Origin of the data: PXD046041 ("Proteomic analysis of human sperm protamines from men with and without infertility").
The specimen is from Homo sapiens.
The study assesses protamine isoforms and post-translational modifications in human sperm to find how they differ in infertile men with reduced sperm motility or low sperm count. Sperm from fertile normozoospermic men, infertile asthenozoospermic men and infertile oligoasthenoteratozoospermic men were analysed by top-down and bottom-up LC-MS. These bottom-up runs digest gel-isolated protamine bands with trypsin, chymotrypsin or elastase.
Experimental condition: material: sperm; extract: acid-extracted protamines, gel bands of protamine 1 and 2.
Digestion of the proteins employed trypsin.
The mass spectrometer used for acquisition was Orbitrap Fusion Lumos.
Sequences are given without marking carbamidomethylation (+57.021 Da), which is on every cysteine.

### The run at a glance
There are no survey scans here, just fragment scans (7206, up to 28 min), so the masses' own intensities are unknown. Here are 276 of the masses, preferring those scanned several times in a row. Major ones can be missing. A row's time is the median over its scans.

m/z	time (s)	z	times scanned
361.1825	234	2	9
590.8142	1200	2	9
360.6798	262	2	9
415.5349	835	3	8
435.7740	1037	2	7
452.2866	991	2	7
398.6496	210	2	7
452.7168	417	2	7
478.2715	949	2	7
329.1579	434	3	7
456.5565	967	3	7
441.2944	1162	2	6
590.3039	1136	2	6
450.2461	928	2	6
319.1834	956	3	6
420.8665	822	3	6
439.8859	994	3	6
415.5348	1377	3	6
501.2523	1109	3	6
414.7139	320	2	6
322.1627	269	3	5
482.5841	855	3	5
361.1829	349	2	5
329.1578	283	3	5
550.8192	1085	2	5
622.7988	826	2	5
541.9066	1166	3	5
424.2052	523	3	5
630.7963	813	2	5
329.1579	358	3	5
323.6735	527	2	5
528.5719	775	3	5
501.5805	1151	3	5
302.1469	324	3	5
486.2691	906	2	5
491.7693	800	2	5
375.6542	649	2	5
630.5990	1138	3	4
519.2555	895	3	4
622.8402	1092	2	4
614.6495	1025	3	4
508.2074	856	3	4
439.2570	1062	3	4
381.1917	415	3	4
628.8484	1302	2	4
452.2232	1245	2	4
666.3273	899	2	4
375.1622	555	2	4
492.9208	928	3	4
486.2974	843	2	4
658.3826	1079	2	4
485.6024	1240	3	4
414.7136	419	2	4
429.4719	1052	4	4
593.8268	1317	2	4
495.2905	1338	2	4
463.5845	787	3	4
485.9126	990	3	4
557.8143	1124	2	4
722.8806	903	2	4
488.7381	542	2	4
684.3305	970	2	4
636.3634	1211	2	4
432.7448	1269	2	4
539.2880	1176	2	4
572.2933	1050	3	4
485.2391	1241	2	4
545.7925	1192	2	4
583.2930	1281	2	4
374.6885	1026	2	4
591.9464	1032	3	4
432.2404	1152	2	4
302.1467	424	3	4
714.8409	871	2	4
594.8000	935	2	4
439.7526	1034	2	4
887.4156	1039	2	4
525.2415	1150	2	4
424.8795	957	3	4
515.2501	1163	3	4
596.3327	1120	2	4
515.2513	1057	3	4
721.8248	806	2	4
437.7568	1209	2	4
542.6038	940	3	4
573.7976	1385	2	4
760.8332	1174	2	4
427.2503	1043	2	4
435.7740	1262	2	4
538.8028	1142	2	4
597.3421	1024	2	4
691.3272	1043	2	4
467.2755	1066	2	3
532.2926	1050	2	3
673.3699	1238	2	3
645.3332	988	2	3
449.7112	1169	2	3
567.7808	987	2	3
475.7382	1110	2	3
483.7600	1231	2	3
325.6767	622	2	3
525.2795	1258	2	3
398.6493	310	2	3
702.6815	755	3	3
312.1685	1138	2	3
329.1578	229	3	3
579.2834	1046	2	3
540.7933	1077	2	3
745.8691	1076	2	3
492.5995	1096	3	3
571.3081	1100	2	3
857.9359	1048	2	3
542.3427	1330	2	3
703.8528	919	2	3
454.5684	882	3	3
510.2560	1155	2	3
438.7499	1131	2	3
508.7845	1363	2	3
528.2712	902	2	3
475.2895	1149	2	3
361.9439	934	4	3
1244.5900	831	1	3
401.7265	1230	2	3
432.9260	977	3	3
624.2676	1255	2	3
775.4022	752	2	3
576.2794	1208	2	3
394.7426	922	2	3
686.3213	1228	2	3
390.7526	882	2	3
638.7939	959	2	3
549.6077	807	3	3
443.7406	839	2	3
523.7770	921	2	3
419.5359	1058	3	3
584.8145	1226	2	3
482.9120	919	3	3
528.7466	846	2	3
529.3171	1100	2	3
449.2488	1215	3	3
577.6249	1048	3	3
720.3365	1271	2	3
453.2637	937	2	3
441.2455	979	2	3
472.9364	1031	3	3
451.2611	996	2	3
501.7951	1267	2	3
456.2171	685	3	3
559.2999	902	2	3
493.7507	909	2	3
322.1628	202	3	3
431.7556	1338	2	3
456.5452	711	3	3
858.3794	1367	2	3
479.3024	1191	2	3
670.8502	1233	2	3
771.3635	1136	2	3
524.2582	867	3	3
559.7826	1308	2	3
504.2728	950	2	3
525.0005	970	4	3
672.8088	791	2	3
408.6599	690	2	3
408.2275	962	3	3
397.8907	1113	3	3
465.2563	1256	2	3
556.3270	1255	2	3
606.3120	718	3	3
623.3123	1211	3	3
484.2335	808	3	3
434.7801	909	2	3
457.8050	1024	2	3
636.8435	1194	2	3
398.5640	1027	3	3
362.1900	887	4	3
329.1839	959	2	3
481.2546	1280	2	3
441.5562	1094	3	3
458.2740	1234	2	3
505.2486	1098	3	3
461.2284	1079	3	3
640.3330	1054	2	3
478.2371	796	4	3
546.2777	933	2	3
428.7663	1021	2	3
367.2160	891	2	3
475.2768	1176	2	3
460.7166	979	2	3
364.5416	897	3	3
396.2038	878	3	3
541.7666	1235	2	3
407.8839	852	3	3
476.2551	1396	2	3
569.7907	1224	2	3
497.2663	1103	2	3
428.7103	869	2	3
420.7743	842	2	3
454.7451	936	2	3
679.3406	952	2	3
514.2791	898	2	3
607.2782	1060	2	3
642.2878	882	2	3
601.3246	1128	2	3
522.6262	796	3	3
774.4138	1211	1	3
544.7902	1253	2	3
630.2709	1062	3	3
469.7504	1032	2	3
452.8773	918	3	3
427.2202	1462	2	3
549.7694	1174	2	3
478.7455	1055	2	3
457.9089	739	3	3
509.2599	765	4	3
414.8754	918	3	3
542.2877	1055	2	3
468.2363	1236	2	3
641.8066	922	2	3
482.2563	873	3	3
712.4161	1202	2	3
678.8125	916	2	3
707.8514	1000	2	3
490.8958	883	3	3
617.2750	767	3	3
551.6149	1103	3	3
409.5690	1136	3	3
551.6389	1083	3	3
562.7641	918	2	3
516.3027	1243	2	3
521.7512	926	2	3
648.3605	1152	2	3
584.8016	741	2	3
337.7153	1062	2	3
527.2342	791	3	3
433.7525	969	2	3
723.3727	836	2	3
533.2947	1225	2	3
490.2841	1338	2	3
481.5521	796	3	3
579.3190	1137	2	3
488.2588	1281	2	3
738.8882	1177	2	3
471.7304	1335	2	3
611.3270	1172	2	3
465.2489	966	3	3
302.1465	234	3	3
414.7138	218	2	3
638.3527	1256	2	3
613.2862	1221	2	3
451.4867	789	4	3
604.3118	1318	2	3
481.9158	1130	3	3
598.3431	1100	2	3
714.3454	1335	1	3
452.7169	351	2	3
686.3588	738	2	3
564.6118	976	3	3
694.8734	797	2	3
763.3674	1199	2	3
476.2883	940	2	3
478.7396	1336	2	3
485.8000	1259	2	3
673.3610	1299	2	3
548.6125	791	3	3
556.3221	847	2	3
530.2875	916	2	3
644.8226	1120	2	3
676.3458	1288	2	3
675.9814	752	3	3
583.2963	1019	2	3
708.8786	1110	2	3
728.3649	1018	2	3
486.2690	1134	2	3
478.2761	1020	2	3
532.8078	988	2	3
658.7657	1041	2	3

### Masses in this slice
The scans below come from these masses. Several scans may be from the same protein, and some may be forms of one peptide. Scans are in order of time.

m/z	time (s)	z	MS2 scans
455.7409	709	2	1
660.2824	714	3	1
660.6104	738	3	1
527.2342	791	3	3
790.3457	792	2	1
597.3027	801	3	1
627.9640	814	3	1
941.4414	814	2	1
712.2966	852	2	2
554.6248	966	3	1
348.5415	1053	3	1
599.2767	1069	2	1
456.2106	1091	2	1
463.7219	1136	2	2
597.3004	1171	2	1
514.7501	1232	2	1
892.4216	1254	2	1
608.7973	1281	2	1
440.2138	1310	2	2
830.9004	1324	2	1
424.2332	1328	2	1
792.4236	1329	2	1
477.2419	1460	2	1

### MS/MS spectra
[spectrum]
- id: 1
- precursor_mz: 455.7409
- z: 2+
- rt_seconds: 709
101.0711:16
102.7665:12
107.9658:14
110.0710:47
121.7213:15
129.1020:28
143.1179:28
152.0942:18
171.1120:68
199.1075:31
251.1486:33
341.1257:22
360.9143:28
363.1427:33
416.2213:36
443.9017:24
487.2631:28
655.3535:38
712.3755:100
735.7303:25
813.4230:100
What each peak is: {"y8+": 712.3755, "y9+": 813.4230, "a2+": 171.1120, "y7+": 655.3535, "y4+": 416.2213, "b2+": 199.1075, "y5+": 487.2631}
Sequence: PTGPAAGPSR [secure]

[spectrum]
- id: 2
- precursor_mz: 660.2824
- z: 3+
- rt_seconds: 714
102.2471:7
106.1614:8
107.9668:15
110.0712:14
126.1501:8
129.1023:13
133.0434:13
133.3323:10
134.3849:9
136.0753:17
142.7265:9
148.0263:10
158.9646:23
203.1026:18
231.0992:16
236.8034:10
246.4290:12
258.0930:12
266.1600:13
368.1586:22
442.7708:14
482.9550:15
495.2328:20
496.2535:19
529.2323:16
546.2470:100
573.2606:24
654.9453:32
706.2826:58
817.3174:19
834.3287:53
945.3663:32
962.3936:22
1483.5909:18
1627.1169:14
What each peak is: {"y4+": 546.2470, "y5+": 706.2826, "y6+": 834.3287, "y7-NH3+": 945.3663, "b9++": 573.2606, "b3+": 368.1586, "y7+": 962.3936, "b4+": 496.2535, "y6-NH3+": 817.3174, "a2+": 203.1026, "y11+": 1483.5909, "immonium Y": 136.0753, "b2+": 231.0992, "immonium H": 110.0712, "internal HK": 266.1600, "immonium C(cam)": 133.0434, "internal PC": 258.0930}
Sequence: TEHKPCTYQQCPCNR [secure]

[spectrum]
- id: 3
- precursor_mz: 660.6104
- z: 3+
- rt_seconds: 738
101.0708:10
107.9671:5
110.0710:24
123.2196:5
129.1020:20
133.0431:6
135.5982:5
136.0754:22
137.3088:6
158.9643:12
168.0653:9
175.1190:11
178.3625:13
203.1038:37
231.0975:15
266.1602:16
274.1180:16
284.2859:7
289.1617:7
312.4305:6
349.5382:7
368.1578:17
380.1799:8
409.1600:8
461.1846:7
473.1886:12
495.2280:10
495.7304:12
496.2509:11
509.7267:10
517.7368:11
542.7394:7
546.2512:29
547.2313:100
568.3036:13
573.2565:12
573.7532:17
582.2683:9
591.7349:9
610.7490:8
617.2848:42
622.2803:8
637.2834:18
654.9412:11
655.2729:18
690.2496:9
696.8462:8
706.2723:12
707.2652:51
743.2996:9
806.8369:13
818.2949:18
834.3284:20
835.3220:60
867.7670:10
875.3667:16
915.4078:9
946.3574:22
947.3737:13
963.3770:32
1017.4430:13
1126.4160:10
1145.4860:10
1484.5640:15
Against scan 2, the neutral mass is about 0.98 Da heavier. The peaks in common include scan 2's b2+, b3+, b4+ and b9++. Moved by the same mass: that scan's y4+ to 547.2313, y5+ to 707.2652, y6+ to 835.3220, y7+ to 963.3770, y11+ to 1484.5640.
What each peak is: {"y4+": 547.2313, "y6+": 835.3220, "y5+": 707.2652, "a2+": 203.1038, "y7+": 963.3770, "immonium H": 110.0710, "immonium Y": 136.0754, "y7-NH3+": 946.3574, "b10++": 637.2834, "prec-NH3+++ iso1": 655.2729, "y6-NH3+": 818.2949, "b9++ iso1": 573.7532, "b3+": 368.1578, "internal HK": 266.1602, "y13++": 875.3667, "y4++": 274.1180, "y11+": 1484.5640, "b2+": 231.0975, "y12++": 806.8369, "b8+": 1017.4430, "b9++": 573.2565, "prec-NH3+++": 654.9412, "y1+": 175.1190, "b4+": 496.2509, "immonium Q": 101.0708, "immonium C(cam)": 133.0431}
Sequence: TEHKPCTYQQCPCN(+0.98)R [favoured]

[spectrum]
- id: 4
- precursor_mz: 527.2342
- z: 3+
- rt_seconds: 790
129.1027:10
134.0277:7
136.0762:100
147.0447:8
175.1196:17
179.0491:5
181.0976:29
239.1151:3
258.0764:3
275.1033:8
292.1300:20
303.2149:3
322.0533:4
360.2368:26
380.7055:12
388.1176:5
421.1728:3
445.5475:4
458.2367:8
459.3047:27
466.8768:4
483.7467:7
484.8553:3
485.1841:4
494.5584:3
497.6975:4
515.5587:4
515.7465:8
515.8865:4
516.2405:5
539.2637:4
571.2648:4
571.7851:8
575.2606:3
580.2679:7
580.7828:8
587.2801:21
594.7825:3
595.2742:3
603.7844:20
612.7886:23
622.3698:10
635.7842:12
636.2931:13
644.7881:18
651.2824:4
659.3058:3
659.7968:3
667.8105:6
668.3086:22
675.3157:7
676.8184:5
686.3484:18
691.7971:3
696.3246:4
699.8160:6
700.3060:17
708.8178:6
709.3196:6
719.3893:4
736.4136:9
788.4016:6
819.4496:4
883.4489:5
What each peak is: {"immonium Y": 136.0762, "y4+": 459.3047, "y3+": 360.2368, "y10-CH4SO++": 612.7886, "b2+": 292.1300, "y10++": 644.7881, "y11-NH3++": 700.3060, "y1+": 175.1196, "y10-H2O++": 635.7842, "y5+": 622.3698, "y6+": 736.4136, "b2-NH3+": 275.1033, "y8++": 515.7465, "y8-CH4SO++": 483.7467, "y9++": 580.2679, "y11++ iso1": 709.3196, "y11++": 708.8178, "y11-H2O++": 699.8160, "y7+": 883.4489, "y11-CH4SO++": 676.8184, "y7-CH4SO+": 819.4496, "y6-NH3+": 719.3893, "y9-H2O++": 571.2648, "y2+": 303.2149, "b3+": 421.1728}
Sequence: YQEEM(+15.99)M(+15.99)NYVGKR [secure]

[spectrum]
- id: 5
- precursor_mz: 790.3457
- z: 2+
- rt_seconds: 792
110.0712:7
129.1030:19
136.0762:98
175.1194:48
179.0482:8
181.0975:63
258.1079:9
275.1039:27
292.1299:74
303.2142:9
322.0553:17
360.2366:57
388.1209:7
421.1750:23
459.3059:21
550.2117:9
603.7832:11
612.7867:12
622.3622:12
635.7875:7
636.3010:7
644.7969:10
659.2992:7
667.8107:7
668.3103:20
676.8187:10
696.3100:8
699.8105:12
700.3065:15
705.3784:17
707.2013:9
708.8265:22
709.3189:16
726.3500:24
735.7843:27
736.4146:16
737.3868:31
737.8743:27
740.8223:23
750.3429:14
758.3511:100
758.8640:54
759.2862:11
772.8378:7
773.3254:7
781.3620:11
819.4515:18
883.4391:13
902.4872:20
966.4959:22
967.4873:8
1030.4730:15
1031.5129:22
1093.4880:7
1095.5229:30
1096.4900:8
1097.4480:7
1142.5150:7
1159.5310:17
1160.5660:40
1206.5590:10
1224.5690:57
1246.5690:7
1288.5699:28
Same neutral mass as scan 4, at another charge and at about the same time. Shared peaks include scan 4's y2+, y3+, y4+, y5+, y6+, y7+, y10++ and y11++.
What each peak is: {"prec-CH4SO++": 758.3511, "immonium Y": 136.0762, "b2+": 292.1299, "y3+": 360.2366, "y10-CH4SO+": 1224.5690, "y1+": 175.1194, "y9-CH4SO+": 1095.5229, "y10+": 1288.5699, "b2-NH3+": 275.1039, "b3+": 421.1750, "y11++": 708.8265, "y4+": 459.3059, "y7-CH4SO+": 819.4515, "y9+": 1159.5310, "y6+": 736.4146, "y8+": 1030.4730, "y11-NH3++": 700.3065, "y7+": 883.4391, "y11-H2O++": 699.8105, "y5+": 622.3622, "y10-CH4SO++": 612.7867, "y10++": 644.7969, "y11-CH4SO++": 676.8187, "y2+": 303.2142, "b4+": 550.2117, "y9-NH3+": 1142.5150, "y10-H2O++": 635.7875}
Sequence: YQEEM(+15.99)M(+15.99)NYVGKR [secure]

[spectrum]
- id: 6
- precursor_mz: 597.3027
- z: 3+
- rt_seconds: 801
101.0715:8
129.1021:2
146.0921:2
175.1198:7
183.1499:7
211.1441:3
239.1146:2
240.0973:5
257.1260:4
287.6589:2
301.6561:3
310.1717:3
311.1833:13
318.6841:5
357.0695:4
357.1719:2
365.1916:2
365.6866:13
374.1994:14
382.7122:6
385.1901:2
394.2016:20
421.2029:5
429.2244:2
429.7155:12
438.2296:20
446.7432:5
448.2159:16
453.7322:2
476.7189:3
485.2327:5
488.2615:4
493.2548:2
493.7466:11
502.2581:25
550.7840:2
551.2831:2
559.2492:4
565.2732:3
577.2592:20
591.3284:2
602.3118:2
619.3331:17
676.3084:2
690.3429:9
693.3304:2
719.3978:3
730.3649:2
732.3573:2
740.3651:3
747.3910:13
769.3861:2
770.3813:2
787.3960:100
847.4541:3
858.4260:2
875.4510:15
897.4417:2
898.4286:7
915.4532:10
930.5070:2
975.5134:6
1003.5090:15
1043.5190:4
What each peak is: {"y7+": 787.3960, "b9++": 502.2581, "b8++": 438.2296, "y5+": 577.2592, "y7++": 394.2016, "b6+": 619.3331, "y4+": 448.2159, "b9+": 1003.5090, "b8+": 875.4510, "b7++": 374.1994, "b7+": 747.3910, "b7-NH3++": 365.6866, "b3+": 311.1833, "b8-NH3++": 429.7155, "b9-NH3++": 493.7466, "y8+": 915.4532, "y6+": 690.3429, "immonium Q": 101.0715, "y8-NH3+": 898.4286, "internal PI-CO": 183.1499, "y1+": 175.1198, "a9+": 975.5134, "internal QQ": 257.1260, "b5-NH3+": 488.2615, "y9+": 1043.5190, "y5-H2O+": 559.2492, "b6++": 310.1717, "b6-NH3++": 301.6561, "a8+": 847.4541, "y13++": 740.3651, "internal PI": 211.1441, "a7+": 719.3978, "internal PPNQQ": 565.2732, "b9-H2O++": 493.2548, "b7-NH3+": 730.3649, "b8-NH3+": 858.4260, "b10++ iso1": 551.2831, "b10++": 550.7840, "y7-H2O+": 769.3861, "internal PPNQQQ": 693.3304, "y8-H2O+": 897.4417, "b6-NH3+": 602.3118, "b8-H2O++": 429.2244, "b7-H2O++": 365.1916}
Sequence: GPRPPNQQQPIEGTDR [secure]

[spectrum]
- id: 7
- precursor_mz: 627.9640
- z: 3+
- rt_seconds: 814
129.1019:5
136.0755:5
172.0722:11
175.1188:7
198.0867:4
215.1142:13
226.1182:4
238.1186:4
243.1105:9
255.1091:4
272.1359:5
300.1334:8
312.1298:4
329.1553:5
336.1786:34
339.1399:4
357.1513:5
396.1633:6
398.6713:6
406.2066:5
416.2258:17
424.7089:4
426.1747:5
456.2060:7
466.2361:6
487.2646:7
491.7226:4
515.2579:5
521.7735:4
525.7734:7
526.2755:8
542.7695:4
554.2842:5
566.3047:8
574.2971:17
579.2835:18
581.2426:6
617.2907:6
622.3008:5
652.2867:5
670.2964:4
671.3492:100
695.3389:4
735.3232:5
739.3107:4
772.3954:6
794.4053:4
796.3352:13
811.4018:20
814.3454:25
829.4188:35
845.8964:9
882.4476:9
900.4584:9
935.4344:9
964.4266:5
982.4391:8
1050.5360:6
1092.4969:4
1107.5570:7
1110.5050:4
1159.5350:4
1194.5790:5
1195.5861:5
What each peak is: {"y7+": 671.3492, "y9+": 829.4188, "y7++": 336.1786, "b13+": 814.3454, "y9-H2O+": 811.4018, "y6+": 574.2971, "y4+": 416.2258, "b13-H2O+": 796.3352, "a4+": 215.1142, "b3+": 172.0722, "b4+": 243.1105, "y10-H2O+": 882.4476, "y10+": 900.4584, "b5+": 300.1334, "b15+": 982.4391, "y12-H2O++ iso1": 526.2755, "y5+": 487.2646, "y12-H2O++": 525.7734, "y1+": 175.1188, "y13-H2O+": 1107.5570, "y12-H2O+": 1050.5360, "b7-H2O+": 396.1633, "b10-H2O+": 581.2426, "y8+": 772.3954, "y9-H2O++": 406.2066, "a6+": 329.1553, "y13-H2O++": 554.2842, "y14-NH3+": 1195.5861, "prec-NH3+++": 622.3008, "y14-H2O+": 1194.5790, "b6+": 357.1513, "b11-H2O+": 652.2867, "a5+": 272.1359, "b15-H2O+": 964.4266, "b11+": 670.2964, "b12-H2O+": 739.3107, "b17-H2O+": 1092.4969, "internal GPA": 226.1182, "b6-H2O+": 339.1399, "b17+": 1110.5050}
Sequence: GGGAGGGGGAASGPAAGTPSAPGSR [secure]

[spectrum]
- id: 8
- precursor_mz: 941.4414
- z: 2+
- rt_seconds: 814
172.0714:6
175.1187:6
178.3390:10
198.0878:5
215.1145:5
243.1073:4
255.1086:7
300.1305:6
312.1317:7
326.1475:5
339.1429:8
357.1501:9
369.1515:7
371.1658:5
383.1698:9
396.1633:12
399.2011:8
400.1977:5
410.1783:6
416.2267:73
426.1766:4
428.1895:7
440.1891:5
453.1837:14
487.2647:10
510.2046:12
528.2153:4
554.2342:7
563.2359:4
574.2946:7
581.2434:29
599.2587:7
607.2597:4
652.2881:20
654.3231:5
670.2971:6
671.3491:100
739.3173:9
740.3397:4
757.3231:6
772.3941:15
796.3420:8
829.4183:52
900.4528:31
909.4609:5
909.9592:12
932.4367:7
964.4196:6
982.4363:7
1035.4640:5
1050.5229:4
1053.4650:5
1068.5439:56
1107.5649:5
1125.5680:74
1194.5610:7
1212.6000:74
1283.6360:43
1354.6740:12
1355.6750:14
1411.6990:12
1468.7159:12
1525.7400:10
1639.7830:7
The same neutral mass as scan 7, in a different charge state and at about the same time. The peaks in common include scan 7's y1+, y4+, y5+, y6+, y7+, y8+, y9+ and y10+.
What each peak is: {"y7+": 671.3491, "y14+": 1212.6000, "y13+": 1125.5680, "y4+": 416.2267, "y12+": 1068.5439, "y9+": 829.4183, "y15+": 1283.6360, "y10+": 900.4528, "b10-H2O+": 581.2434, "y8+": 772.3941, "b8-H2O+": 453.1837, "y16+ iso1": 1355.6750, "y16+": 1354.6740, "y17+": 1411.6990, "y18+": 1468.7159, "b7-H2O+": 396.1633, "b9-H2O+": 510.2046, "y5+": 487.2647, "y19+": 1525.7400, "b6+": 357.1501, "b12-H2O+": 739.3173, "y4-NH3+": 399.2011, "b6-H2O+": 339.1429, "b13-H2O+": 796.3420, "b10+": 599.2587, "y6+": 574.2946, "b15+": 982.4363, "prec-H2O++": 932.4367, "y21+": 1639.7830, "b12+": 757.3231, "b5+": 300.1305, "b3+": 172.0714, "y1+": 175.1187, "b15-H2O+": 964.4196, "b11+": 670.2971, "a4+": 215.1145, "y13-H2O+": 1107.5649, "b16-H2O+": 1035.4640, "y7-NH3+": 654.3231, "b16+": 1053.4650, "b4+": 243.1073, "b9+": 528.2153}
Sequence: GGGAGGGGGAASGPAAGTPSAPGSR [secure]

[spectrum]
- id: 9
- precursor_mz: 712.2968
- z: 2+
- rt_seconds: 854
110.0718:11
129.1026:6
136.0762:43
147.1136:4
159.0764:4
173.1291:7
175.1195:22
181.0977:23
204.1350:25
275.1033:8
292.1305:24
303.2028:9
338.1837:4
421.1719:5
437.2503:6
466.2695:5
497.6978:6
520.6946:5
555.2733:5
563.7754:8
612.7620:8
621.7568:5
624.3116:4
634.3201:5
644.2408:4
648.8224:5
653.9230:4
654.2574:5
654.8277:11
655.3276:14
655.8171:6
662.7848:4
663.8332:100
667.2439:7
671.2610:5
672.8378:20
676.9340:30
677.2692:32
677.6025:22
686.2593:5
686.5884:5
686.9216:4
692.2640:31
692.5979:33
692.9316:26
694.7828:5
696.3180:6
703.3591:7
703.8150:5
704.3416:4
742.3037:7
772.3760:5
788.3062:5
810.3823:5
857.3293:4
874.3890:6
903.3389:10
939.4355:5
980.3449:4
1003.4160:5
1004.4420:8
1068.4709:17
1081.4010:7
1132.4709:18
Relative to scan 5, the neutral mass is about 156.10 Da lighter. Recurring here: scan 5's b2+ and b3+. Moved by the same mass: scan 5's y2+ to 147.1136 (y1+ here), y3+ to 204.1350 (y2+ here), y4+ to 303.2028 (y3+ here), y5+ to 466.2695 (y4+ here), y8+ to 874.3890 (y7+ here).
What each peak is: {"immonium Y": 136.0762, "y2+": 204.1350, "b2+": 292.1305, "y9+": 1132.4709, "y9-CH4SO+": 1068.4709, "y3+": 303.2028, "b2-NH3+": 275.1033, "y1-H2O+": 129.1026, "y7+": 874.3890, "y8+": 1003.4160, "y4+": 466.2695, "y10-H2O++": 621.7568, "b3+": 421.1719, "y7-CH4SO+": 810.3823, "y1+": 147.1136}
Sequence: YQEEM(+15.99)M(+15.99)NYVGK [secure]

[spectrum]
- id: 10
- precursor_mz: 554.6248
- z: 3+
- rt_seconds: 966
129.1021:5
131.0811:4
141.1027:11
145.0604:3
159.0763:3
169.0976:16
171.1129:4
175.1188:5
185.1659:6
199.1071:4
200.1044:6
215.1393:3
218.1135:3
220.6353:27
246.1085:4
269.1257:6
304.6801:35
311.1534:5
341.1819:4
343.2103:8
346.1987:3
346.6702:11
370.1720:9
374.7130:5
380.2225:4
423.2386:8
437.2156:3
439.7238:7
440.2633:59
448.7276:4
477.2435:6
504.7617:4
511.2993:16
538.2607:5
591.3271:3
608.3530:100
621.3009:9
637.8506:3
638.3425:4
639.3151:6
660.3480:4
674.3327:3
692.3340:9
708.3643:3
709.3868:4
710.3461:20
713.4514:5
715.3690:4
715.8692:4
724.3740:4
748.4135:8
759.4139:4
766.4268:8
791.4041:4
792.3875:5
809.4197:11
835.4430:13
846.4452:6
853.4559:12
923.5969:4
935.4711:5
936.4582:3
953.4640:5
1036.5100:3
What each peak is: {"y6+": 608.3530, "y4+": 440.2633, "y6++": 304.6801, "y4++": 220.6353, "b8+": 710.3461, "y5+": 511.2993, "internal PA": 169.0976, "y9-H2O+": 835.4430, "y9+": 853.4559, "internal PA-CO": 141.1027, "b9+": 809.4197, "b4+": 370.1720, "b8-H2O+": 692.3340, "b7-H2O+": 621.3009, "y4-NH3+": 423.2386, "y8+": 766.4268, "y8-H2O+": 748.4135, "y3+": 343.2103, "b7+": 639.3151, "internal PGN": 269.1257, "b6+": 538.2607, "b11+": 953.4640, "y8-H2O++": 374.7130, "b11-H2O+": 935.4711, "y1+": 175.1188, "b9-NH3+": 792.3875, "y14-NH3++": 638.3425, "internal GT-CO": 131.0811, "internal PATA": 341.1819, "b2+": 199.1071, "internal SGT": 246.1085, "b9-H2O+": 791.4041, "y7+": 709.3868, "a2+": 171.1129, "internal SG": 145.0604, "b12-H2O+": 1036.5100, "y14-H2O++": 637.8506, "internal PGNPA": 437.2156, "internal GT": 159.0763, "b11-NH3+": 936.4582, "y7-H2O++": 346.1987, "y6-NH3+": 591.3271}
Sequence: TPGNPATAVSGTPAPPAR [secure]

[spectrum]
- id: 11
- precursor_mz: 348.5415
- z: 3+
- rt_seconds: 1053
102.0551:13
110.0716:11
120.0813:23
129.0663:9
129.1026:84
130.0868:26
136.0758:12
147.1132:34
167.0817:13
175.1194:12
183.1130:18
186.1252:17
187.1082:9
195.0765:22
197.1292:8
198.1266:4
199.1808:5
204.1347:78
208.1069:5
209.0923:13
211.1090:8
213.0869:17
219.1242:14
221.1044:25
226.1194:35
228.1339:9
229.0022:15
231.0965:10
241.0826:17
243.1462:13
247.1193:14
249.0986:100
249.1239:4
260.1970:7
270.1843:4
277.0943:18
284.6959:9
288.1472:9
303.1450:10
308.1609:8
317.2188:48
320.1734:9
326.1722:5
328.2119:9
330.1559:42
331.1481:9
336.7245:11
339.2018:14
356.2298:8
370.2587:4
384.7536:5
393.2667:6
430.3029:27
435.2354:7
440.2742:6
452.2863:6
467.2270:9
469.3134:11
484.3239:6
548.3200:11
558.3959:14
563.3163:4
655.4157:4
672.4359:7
What each peak is: {"y1-H2O+": 129.1026, "y2+": 204.1347, "y3+": 317.2188, "y1+": 147.1132, "y4+": 430.3029, "y1-NH3+": 130.0868, "b2-H2O+": 241.0826, "y2-H2O+": 186.1252, "y5+": 558.3959, "a1+": 102.0551, "y6++": 336.7245, "internal LNKL": 469.3134, "a2+": 231.0965, "y2-NH3+": 187.1082, "y6-NH3++": 328.2119, "internal LNK": 356.2298, "y6+": 672.4359, "y7++": 393.2667, "y7-NH3++": 384.7536, "y6-NH3+": 655.4157}
Sequence: EELNKLLGK [secure]

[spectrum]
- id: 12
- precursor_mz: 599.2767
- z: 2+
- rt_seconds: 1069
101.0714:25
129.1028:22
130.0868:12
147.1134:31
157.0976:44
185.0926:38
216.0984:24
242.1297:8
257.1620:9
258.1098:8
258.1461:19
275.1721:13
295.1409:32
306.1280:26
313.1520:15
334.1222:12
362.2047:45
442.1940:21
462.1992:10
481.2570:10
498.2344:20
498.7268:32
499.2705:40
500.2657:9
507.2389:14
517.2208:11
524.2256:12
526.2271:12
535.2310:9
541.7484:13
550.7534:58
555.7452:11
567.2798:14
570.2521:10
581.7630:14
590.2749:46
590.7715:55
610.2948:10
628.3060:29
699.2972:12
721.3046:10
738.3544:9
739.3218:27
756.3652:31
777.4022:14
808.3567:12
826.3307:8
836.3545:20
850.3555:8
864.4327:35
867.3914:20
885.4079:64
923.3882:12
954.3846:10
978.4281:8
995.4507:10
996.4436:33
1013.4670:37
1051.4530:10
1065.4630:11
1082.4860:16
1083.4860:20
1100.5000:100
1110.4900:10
What each peak is: {"prec-NH3++": 590.7715, "prec-H2O++": 590.2749, "y8+": 864.4327, "y1+": 147.1134, "a2+": 306.1280, "y1-H2O+": 129.1028, "y2-H2O+": 258.1461, "prec-CH4SO++": 567.2798, "y7+": 777.4022, "b2+": 334.1222, "y1-NH3+": 130.0868, "b9+": 1051.4530}
Sequence: M(+15.99)WSTATDLEK [probable]

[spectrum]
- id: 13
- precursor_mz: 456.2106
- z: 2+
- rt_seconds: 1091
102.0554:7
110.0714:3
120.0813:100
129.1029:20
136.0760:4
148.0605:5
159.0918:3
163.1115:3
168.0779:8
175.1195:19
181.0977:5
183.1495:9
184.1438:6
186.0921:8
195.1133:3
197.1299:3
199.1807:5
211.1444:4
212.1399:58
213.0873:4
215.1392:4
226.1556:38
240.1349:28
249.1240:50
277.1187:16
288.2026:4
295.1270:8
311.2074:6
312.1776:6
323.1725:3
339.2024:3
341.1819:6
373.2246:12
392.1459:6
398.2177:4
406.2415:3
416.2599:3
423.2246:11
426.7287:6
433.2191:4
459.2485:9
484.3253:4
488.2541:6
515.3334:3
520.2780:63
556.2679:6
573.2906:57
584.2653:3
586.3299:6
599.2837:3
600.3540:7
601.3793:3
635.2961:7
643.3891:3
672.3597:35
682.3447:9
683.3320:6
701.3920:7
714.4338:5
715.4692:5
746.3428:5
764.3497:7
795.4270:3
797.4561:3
What each peak is: {"immonium F": 120.0813, "y4+": 520.2780, "a2+": 249.1240, "b2+": 277.1187, "internal PKF": 373.2246, "y3+": 423.2246, "y2+": 295.1270, "immonium E": 102.0554, "b3+": 392.1459, "internal DPK": 341.1819, "internal DPKF": 488.2541, "y1+": 148.0605, "b5-H2O+": 599.2837}
Sequence: FEDPKFE [probable]

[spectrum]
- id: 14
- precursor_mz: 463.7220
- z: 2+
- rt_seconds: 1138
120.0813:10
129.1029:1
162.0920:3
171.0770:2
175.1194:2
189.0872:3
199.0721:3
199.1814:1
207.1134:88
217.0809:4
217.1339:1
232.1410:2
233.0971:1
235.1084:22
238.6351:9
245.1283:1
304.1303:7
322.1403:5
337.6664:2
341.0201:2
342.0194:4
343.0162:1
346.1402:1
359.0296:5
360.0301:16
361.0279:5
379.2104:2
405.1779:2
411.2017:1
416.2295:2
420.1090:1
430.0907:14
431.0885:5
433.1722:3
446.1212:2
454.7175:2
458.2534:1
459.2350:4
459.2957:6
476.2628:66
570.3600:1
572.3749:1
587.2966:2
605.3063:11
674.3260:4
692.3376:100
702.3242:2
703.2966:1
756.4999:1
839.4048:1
What each peak is: {"y6+": 692.3376, "a2+": 207.1134, "y4+": 476.2628, "b2+": 235.1084, "y5+": 605.3063, "immonium F": 120.0813, "y4++": 238.6351, "b3-H2O+": 304.1303, "b3+": 322.1403, "y4-NH3+": 459.2350, "y6-H2O+": 674.3260, "internal SE": 217.0809, "b4-H2O+": 433.1722, "internal SE-H2O": 199.0721, "internal SE-CO": 189.0872, "y1+": 175.1194, "y3+": 379.2104, "y5-H2O+": 587.2966, "y2+": 232.1410, "prec-H2O++": 454.7175, "y6-H2O++": 337.6664, "y7-H2O++": 411.2017, "y4-H2O+": 458.2534, "y7+": 839.4048, "internal PF-CO": 217.1339, "internal PF": 245.1283}
Sequence: SFSEPFGR [secure]

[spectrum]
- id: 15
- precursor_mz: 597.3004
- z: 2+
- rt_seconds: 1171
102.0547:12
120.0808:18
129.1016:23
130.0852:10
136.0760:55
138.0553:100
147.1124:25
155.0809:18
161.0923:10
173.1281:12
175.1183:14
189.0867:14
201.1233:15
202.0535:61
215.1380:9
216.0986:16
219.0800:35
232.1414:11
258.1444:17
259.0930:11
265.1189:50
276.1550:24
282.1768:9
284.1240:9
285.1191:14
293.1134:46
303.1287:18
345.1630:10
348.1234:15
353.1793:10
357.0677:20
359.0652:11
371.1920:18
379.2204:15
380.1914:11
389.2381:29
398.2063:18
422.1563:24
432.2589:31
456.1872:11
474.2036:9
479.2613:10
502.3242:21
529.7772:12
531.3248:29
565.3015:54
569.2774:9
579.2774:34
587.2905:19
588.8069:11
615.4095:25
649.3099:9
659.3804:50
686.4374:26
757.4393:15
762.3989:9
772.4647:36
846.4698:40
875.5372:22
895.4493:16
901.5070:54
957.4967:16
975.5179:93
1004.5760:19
What each peak is: {"y8+": 975.5179, "prec-CH4SO++": 565.3015, "y7+": 846.4698, "b2+": 219.0800, "y3+": 389.2381, "y6+": 686.4374, "y5+": 615.4095, "y1+": 147.1124, "y2+": 276.1550, "y1-H2O+": 129.1016, "y4+": 502.3242, "b2-CH4SO+": 155.0809, "y2-H2O+": 258.1444, "y8-H2O+": 957.4967, "b3+": 348.1234, "immonium E": 102.0547, "y1-NH3+": 130.0852, "y8-H2O++": 479.2613, "b3-CH4SO+": 284.1240, "internal ECAL": 474.2036}
Sequence: AM(+15.99)ECALLLEK [secure]

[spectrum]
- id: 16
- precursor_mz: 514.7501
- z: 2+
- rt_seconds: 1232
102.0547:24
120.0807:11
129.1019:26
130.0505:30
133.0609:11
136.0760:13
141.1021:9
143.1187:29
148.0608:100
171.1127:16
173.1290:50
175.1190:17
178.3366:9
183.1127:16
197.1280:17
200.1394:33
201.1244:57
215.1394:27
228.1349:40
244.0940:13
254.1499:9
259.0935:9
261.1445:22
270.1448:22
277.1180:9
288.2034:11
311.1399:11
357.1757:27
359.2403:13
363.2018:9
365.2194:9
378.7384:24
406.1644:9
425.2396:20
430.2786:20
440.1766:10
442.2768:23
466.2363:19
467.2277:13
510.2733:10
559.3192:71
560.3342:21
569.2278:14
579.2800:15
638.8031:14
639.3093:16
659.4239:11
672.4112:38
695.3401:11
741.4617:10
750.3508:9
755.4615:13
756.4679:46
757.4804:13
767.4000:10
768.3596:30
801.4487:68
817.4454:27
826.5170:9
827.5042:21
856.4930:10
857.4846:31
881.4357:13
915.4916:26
What each peak is: {"y1+": 148.0608, "b2+": 200.1394, "b6+": 768.3596, "y1-H2O+": 130.0505, "immonium E": 102.0547, "y2+": 261.1445, "b5+": 639.3093, "b2-NH3+": 183.1127, "internal YFEE": 569.2278, "immonium Y": 136.0760, "b7+": 881.4357, "immonium F": 120.0807, "b4+": 510.2733, "b3+": 363.2018, "b6-H2O+": 750.3508}
Sequence: AKYFEELE [secure]

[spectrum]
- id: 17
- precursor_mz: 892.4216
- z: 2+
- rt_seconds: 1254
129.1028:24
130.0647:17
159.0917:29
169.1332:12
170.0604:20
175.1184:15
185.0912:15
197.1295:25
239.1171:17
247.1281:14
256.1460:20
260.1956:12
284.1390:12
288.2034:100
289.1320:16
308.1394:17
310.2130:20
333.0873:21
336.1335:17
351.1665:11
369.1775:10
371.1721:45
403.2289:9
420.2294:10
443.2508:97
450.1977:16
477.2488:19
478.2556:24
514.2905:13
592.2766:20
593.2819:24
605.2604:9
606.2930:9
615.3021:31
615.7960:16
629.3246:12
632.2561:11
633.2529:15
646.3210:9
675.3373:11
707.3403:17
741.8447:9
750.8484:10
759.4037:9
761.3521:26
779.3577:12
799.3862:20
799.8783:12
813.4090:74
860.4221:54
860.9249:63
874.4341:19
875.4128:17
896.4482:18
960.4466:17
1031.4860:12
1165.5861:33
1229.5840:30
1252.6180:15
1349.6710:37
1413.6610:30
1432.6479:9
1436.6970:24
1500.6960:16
What each peak is: {"y2+": 288.2034, "y7+": 813.4090, "prec-CH4SO++ iso1": 860.9249, "prec-CH4SO++": 860.4221, "b3+": 371.1721, "y13-CH4SO+": 1349.6710, "y11-CH4SO+": 1165.5861, "y11++": 615.3021, "y13+": 1413.6610, "y11+": 1229.5840, "immonium W": 159.0917, "y14-CH4SO+": 1436.6970, "y15++": 799.3862, "a2+": 256.1460, "y8-CH4SO+": 896.4482, "y13++": 707.3403, "y8+": 960.4466, "y14+": 1500.6960, "y12-CH4SO+": 1252.6180, "y1+": 175.1184, "y9+": 1031.4860, "b2+": 284.1390, "y5+": 629.3246, "y13-CH4SO++": 675.3373, "internal PSPS": 369.1775, "y14++": 750.8484, "y14-H2O++": 741.8447, "y3+": 403.2289, "y11-H2O++": 606.2930}
Sequence: WPSPSPTAM(+15.99)PSPEDLR [secure]

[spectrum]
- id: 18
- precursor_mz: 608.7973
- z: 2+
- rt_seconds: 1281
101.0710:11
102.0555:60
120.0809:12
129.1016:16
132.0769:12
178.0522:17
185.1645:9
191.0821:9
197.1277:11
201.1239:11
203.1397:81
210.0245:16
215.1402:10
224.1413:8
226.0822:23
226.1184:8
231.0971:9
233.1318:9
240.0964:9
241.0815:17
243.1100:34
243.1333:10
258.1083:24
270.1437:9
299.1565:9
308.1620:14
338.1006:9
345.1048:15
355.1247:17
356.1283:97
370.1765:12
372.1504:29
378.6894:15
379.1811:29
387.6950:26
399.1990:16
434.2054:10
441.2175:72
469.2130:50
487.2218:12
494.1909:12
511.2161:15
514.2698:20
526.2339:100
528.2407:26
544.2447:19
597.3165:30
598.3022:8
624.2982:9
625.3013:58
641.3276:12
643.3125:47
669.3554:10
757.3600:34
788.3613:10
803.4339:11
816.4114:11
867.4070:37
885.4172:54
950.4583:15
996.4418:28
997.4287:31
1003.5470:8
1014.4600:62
What each peak is: {"b5-H2O+": 526.2339, "b3-H2O+": 356.1283, "y2+": 203.1397, "b9+": 1014.4600, "a1+": 102.0555, "b6-H2O+": 625.3013, "b8+": 885.4172, "b4-H2O+": 469.2130, "b6+": 643.3125, "b8-H2O+": 867.4070, "internal NQ": 243.1100, "b7+": 757.3600, "b9-NH3+": 997.4287, "internal NQE": 372.1504, "b9-H2O+": 996.4418, "internal QE": 258.1083, "internal PM(+15.99)IGV": 514.2698, "b5+": 544.2447, "internal GVNQ": 399.1990, "b9-CH4SO+": 950.4583, "b4+": 487.2218, "immonium Q": 101.0710, "internal EL-CO": 215.1402, "internal EL": 243.1333, "internal QE-H2O": 240.0964}
Sequence: EPM(+15.99)IGVNQELA [probable]

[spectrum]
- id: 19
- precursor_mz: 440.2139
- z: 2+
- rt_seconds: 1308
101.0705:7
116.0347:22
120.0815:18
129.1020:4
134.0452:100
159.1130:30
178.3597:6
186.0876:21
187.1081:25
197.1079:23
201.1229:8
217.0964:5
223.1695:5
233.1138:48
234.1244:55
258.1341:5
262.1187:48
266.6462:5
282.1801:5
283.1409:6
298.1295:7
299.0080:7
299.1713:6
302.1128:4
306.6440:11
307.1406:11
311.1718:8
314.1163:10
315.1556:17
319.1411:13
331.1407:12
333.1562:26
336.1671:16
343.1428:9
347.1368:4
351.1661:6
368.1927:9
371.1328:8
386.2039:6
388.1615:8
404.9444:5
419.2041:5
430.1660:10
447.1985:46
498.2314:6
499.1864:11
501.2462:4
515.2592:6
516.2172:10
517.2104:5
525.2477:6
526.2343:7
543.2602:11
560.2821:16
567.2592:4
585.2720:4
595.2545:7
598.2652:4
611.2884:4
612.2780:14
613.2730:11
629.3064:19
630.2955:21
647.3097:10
What each peak is: {"y1+": 134.0452, "a2+": 234.1244, "y2+": 233.1138, "b2+": 262.1187, "b4+": 447.1985, "internal SV-CO": 159.1130, "internal FGQ": 333.1562, "internal SV": 187.1081, "y1-H2O+": 116.0347, "internal GQ": 186.0876, "b6-NH3+": 630.2955, "b6-H2O+": 629.3064, "immonium F": 120.0815, "b5+": 560.2821, "b3+": 319.1411, "b5-NH3+": 543.2602, "b4-NH3+": 430.1660, "b6+": 647.3097, "internal LS": 201.1229, "immonium Q": 101.0705, "internal GQL": 299.1713, "internal GQLS": 386.2039, "a4+": 419.2041, "b3-NH3+": 302.1128}
Sequence: NFGQLSVD [secure]

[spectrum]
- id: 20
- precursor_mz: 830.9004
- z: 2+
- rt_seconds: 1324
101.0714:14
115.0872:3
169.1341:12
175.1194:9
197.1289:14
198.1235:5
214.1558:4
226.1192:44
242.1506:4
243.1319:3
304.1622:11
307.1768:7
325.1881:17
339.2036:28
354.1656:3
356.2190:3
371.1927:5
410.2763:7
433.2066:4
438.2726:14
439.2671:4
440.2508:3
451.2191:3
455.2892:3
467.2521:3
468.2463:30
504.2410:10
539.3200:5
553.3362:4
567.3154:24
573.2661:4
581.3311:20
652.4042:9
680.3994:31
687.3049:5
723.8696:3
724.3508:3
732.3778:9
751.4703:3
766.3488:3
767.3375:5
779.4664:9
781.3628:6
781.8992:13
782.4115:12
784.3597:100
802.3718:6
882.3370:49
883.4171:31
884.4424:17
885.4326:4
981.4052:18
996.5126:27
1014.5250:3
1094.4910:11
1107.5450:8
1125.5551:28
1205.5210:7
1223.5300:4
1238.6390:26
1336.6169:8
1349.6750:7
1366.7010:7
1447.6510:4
What each peak is: {"y7-H3PO4+": 784.3597, "y7+": 882.3370, "internal PQ": 226.1192, "b6+": 680.3994, "internal PQLE": 468.2463, "y10-H3PO4+": 1125.5551, "internal PQL": 339.2036, "y9-H3PO4+": 996.5126, "y11-H3PO4+": 1238.6390, "b5+": 567.3154, "internal PQLEI": 581.3311, "y8+": 981.4052, "b3+": 325.1881, "immonium Q": 101.0714, "b4+": 438.2726, "b2+": 197.1289, "a2+": 169.1341, "y2+": 304.1622, "y9+": 1094.4910, "y4+": 504.2410, "b7+": 779.4664, "a6+": 652.4042, "y1+": 175.1194, "y13-H3PO4++": 732.3778, "y11+": 1336.6169, "a4+": 410.2763, "b3-H2O+": 307.1768, "y12-H3PO4+": 1366.7010, "y10-H2O+": 1205.5210, "y13++": 781.3628, "a5+": 539.3200, "internal PQ-CO": 198.1235, "y6-H3PO4+": 687.3049, "internal QLE": 371.1927, "y10+": 1223.5300, "internal QL": 242.1506, "y5-H3PO4+": 573.2661, "internal QL-CO": 214.1558, "y12-NH3+": 1447.6510, "y3+": 433.2066, "internal LEI": 356.2190, "a7+": 751.4703, "internal LEIV": 455.2892}
Sequence: VPQLEIVPNS(+79.97)AEER [secure]

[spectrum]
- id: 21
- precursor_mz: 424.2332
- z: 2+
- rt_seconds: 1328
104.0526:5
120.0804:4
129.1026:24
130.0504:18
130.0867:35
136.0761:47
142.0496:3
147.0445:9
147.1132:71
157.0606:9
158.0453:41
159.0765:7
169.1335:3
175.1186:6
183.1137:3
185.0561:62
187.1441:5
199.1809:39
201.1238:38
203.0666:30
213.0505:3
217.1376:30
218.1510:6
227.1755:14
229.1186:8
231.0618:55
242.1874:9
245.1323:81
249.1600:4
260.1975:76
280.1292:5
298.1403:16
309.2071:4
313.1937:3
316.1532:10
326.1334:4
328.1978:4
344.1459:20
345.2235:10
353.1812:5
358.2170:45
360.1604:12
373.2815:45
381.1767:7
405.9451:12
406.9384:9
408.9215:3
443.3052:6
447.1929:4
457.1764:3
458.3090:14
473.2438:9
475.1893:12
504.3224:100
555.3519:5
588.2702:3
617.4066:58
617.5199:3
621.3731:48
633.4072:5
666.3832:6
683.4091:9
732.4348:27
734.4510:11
What each peak is: {"y4+": 504.3224, "internal LM": 245.1323, "y2+": 260.1975, "y1+": 147.1132, "y5+": 617.4066, "b2+": 231.0618, "internal LML": 358.2170, "y3+": 373.2815, "internal LI-CO": 199.1809, "internal DL-CO": 201.1238, "y1-NH3+": 130.0867, "internal LM-CO": 217.1376, "a2+": 203.0666, "y6+": 732.4348, "y1-H2O+": 129.1026, "b3+": 344.1459, "internal LI": 227.1755, "b4+": 475.1893, "internal DLM": 360.1604, "a3+": 316.1532, "y2-H2O+": 242.1874, "internal DLML": 473.2438, "internal DL": 229.1186, "immonium M": 104.0526, "y5++": 309.2071, "b3-H2O+": 326.1334, "a4+": 447.1929, "b5+": 588.2702, "b2-H2O+": 213.0505, "b4-H2O+": 457.1764}
Sequence: DDLMLIK [secure]

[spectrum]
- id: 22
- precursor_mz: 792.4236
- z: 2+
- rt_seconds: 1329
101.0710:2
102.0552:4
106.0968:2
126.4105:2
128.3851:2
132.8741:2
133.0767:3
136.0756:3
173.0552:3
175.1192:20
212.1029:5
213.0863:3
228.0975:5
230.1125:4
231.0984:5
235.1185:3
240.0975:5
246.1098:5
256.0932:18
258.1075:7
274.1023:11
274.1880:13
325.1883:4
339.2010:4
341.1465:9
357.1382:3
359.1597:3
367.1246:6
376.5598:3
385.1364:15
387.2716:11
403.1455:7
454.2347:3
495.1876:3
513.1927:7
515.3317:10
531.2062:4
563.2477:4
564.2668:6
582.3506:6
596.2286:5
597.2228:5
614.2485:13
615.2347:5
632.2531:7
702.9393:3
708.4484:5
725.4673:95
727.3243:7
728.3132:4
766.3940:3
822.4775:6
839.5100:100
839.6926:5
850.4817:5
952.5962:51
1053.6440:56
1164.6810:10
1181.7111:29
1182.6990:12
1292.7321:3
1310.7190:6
What each peak is: {"y7+": 839.5100, "y6+": 725.4673, "y9+": 1053.6440, "y8+": 952.5962, "y10+": 1181.7111, "y1+": 175.1192, "b3-H2O+": 256.0932, "b4-H2O+": 385.1364, "y2+": 274.1880, "b6-H2O+": 614.2485, "b3+": 274.1023, "y3+": 387.2716, "y4+": 515.3317, "y10-NH3+": 1164.6810, "internal TEQ-H2O": 341.1465, "b6+": 632.2531, "b4+": 403.1455, "b7-H2O+": 727.3243, "b5-H2O+": 513.1927, "internal EQ": 258.1075, "y7-NH3+": 822.4775, "y10-H2O++": 582.3506, "internal NP": 212.1029, "internal TE": 231.0984, "a3+": 246.1098, "y6-NH3+": 708.4484, "internal EQ-H2O": 240.0975, "b5+": 531.2062, "immonium E": 102.0552, "internal QT": 230.1125, "internal PIQ": 339.2010, "internal INP": 325.1883, "b7-NH3+": 728.3132, "internal TE-H2O": 213.0863, "y11-H2O+": 1292.7321, "internal TEQ": 359.1597, "b2+": 173.0552, "immonium Q": 101.0710}
Sequence: DGTEQTINPIQIVR [secure]

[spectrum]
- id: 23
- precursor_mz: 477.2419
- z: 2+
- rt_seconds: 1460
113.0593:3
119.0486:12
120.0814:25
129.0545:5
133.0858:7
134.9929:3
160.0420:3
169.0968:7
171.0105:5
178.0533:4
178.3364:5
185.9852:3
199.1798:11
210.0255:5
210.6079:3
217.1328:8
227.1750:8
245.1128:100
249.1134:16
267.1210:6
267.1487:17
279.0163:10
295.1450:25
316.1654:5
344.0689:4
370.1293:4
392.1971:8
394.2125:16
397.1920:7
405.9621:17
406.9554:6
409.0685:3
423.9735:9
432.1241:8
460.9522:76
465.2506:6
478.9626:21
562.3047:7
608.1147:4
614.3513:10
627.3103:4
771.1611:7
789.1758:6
What each peak is: {"y2+": 245.1128, "immonium F": 120.0814, "b2+": 295.1450, "a2+": 267.1487, "b3+": 394.2125, "b5+": 562.3047, "b4+": 465.2506, "internal APF": 316.1654}
Sequence: FFVAPFPE [probable]

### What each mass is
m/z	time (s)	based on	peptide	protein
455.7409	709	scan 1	PTGPAAGPSR	FTMT
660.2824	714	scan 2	TEHKPCTYQQCPCNR	MENT
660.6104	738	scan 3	TEHKPCTYQQCPCN(+0.98)R (uncertain)	MENT, if the peptide is right
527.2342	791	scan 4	YQEEM(+15.99)M(+15.99)NYVGKR	HMGB4
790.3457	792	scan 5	YQEEM(+15.99)M(+15.99)NYVGKR	HMGB4
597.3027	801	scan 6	GPRPPNQQQPIEGTDR	YBX2
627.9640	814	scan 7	GGGAGGGGGAASGPAAGTPSAPGSR	YBX2
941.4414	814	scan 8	GGGAGGGGGAASGPAAGTPSAPGSR	YBX2
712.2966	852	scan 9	YQEEM(+15.99)M(+15.99)NYVGK	HMGB4
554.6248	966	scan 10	TPGNPATAVSGTPAPPAR	YBX2
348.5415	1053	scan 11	EELNKLLGK	H2AJ (or a close relative)
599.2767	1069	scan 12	M(+15.99)WSTATDLEK	HMGB4
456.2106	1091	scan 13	FEDPKFE	ATP5PF
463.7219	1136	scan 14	SFSEPFGR	MLF1
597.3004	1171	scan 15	AM(+15.99)ECALLLEK	FTMT
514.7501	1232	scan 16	AKYFEELE	HMGB4
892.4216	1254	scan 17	WPSPSPTAM(+15.99)PSPEDLR	MENT
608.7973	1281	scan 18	EPM(+15.99)IGVNQELA	CSN1S1 of Bos taurus, a contaminant
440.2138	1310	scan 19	NFGQLSVD	MLF1
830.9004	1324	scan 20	VPQLEIVPNS(+79.97)AEER	CSN1S1 of Bos taurus, a contaminant
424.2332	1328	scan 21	DDLMLIK	PRSS37
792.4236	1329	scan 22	DGTEQTINPIQIVR	PRSS37
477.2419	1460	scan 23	FFVAPFPE	CSN1S1 of Bos taurus, a contaminant

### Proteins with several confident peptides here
- Scans 1 and 15: 2 peptides of Ferritin, mitochondrial (FTMT, Q8N4E7). These scans cover residues 58-67 and 159-168 of its 242 residues.
- Scans 2 and 17: 2 peptides of Protein MENT (MENT, Q9BUN1). These scans cover residues 185-200 and 243-257 of its 341 residues. Scan 3 may belong here too.
- Scans 4, 5, 9, 12 and 16: 4 peptides of High mobility group protein B4 (HMGB4, Q8WW32). These scans cover residues 71-82, 130-139 and 151-158 of its 186 residues.
- Scans 6, 7, 8 and 10: 3 peptides of Y-box-binding protein 2 (YBX2, Q9Y2T7). These scans cover residues 40-82 and 237-252 of its 364 residues.
- Scans 14 and 19: 2 peptides of Myeloid leukemia factor 1 (MLF1, P58340). These scans cover residues 32-39 and 92-99 of its 268 residues.
- Scans 18, 20 and 23: 3 peptides of Alpha-S1-casein (CSN1S1, P02662, Bos taurus), a common contaminant. These scans cover residues 38-45, 121-134 and 148-158 of its 214 residues.
- Scans 21 and 22: 2 peptides of Probable inactive serine protease 37 (PRSS37, A4D1T9). These scans cover residues 74-87 and 98-104 of its 235 residues.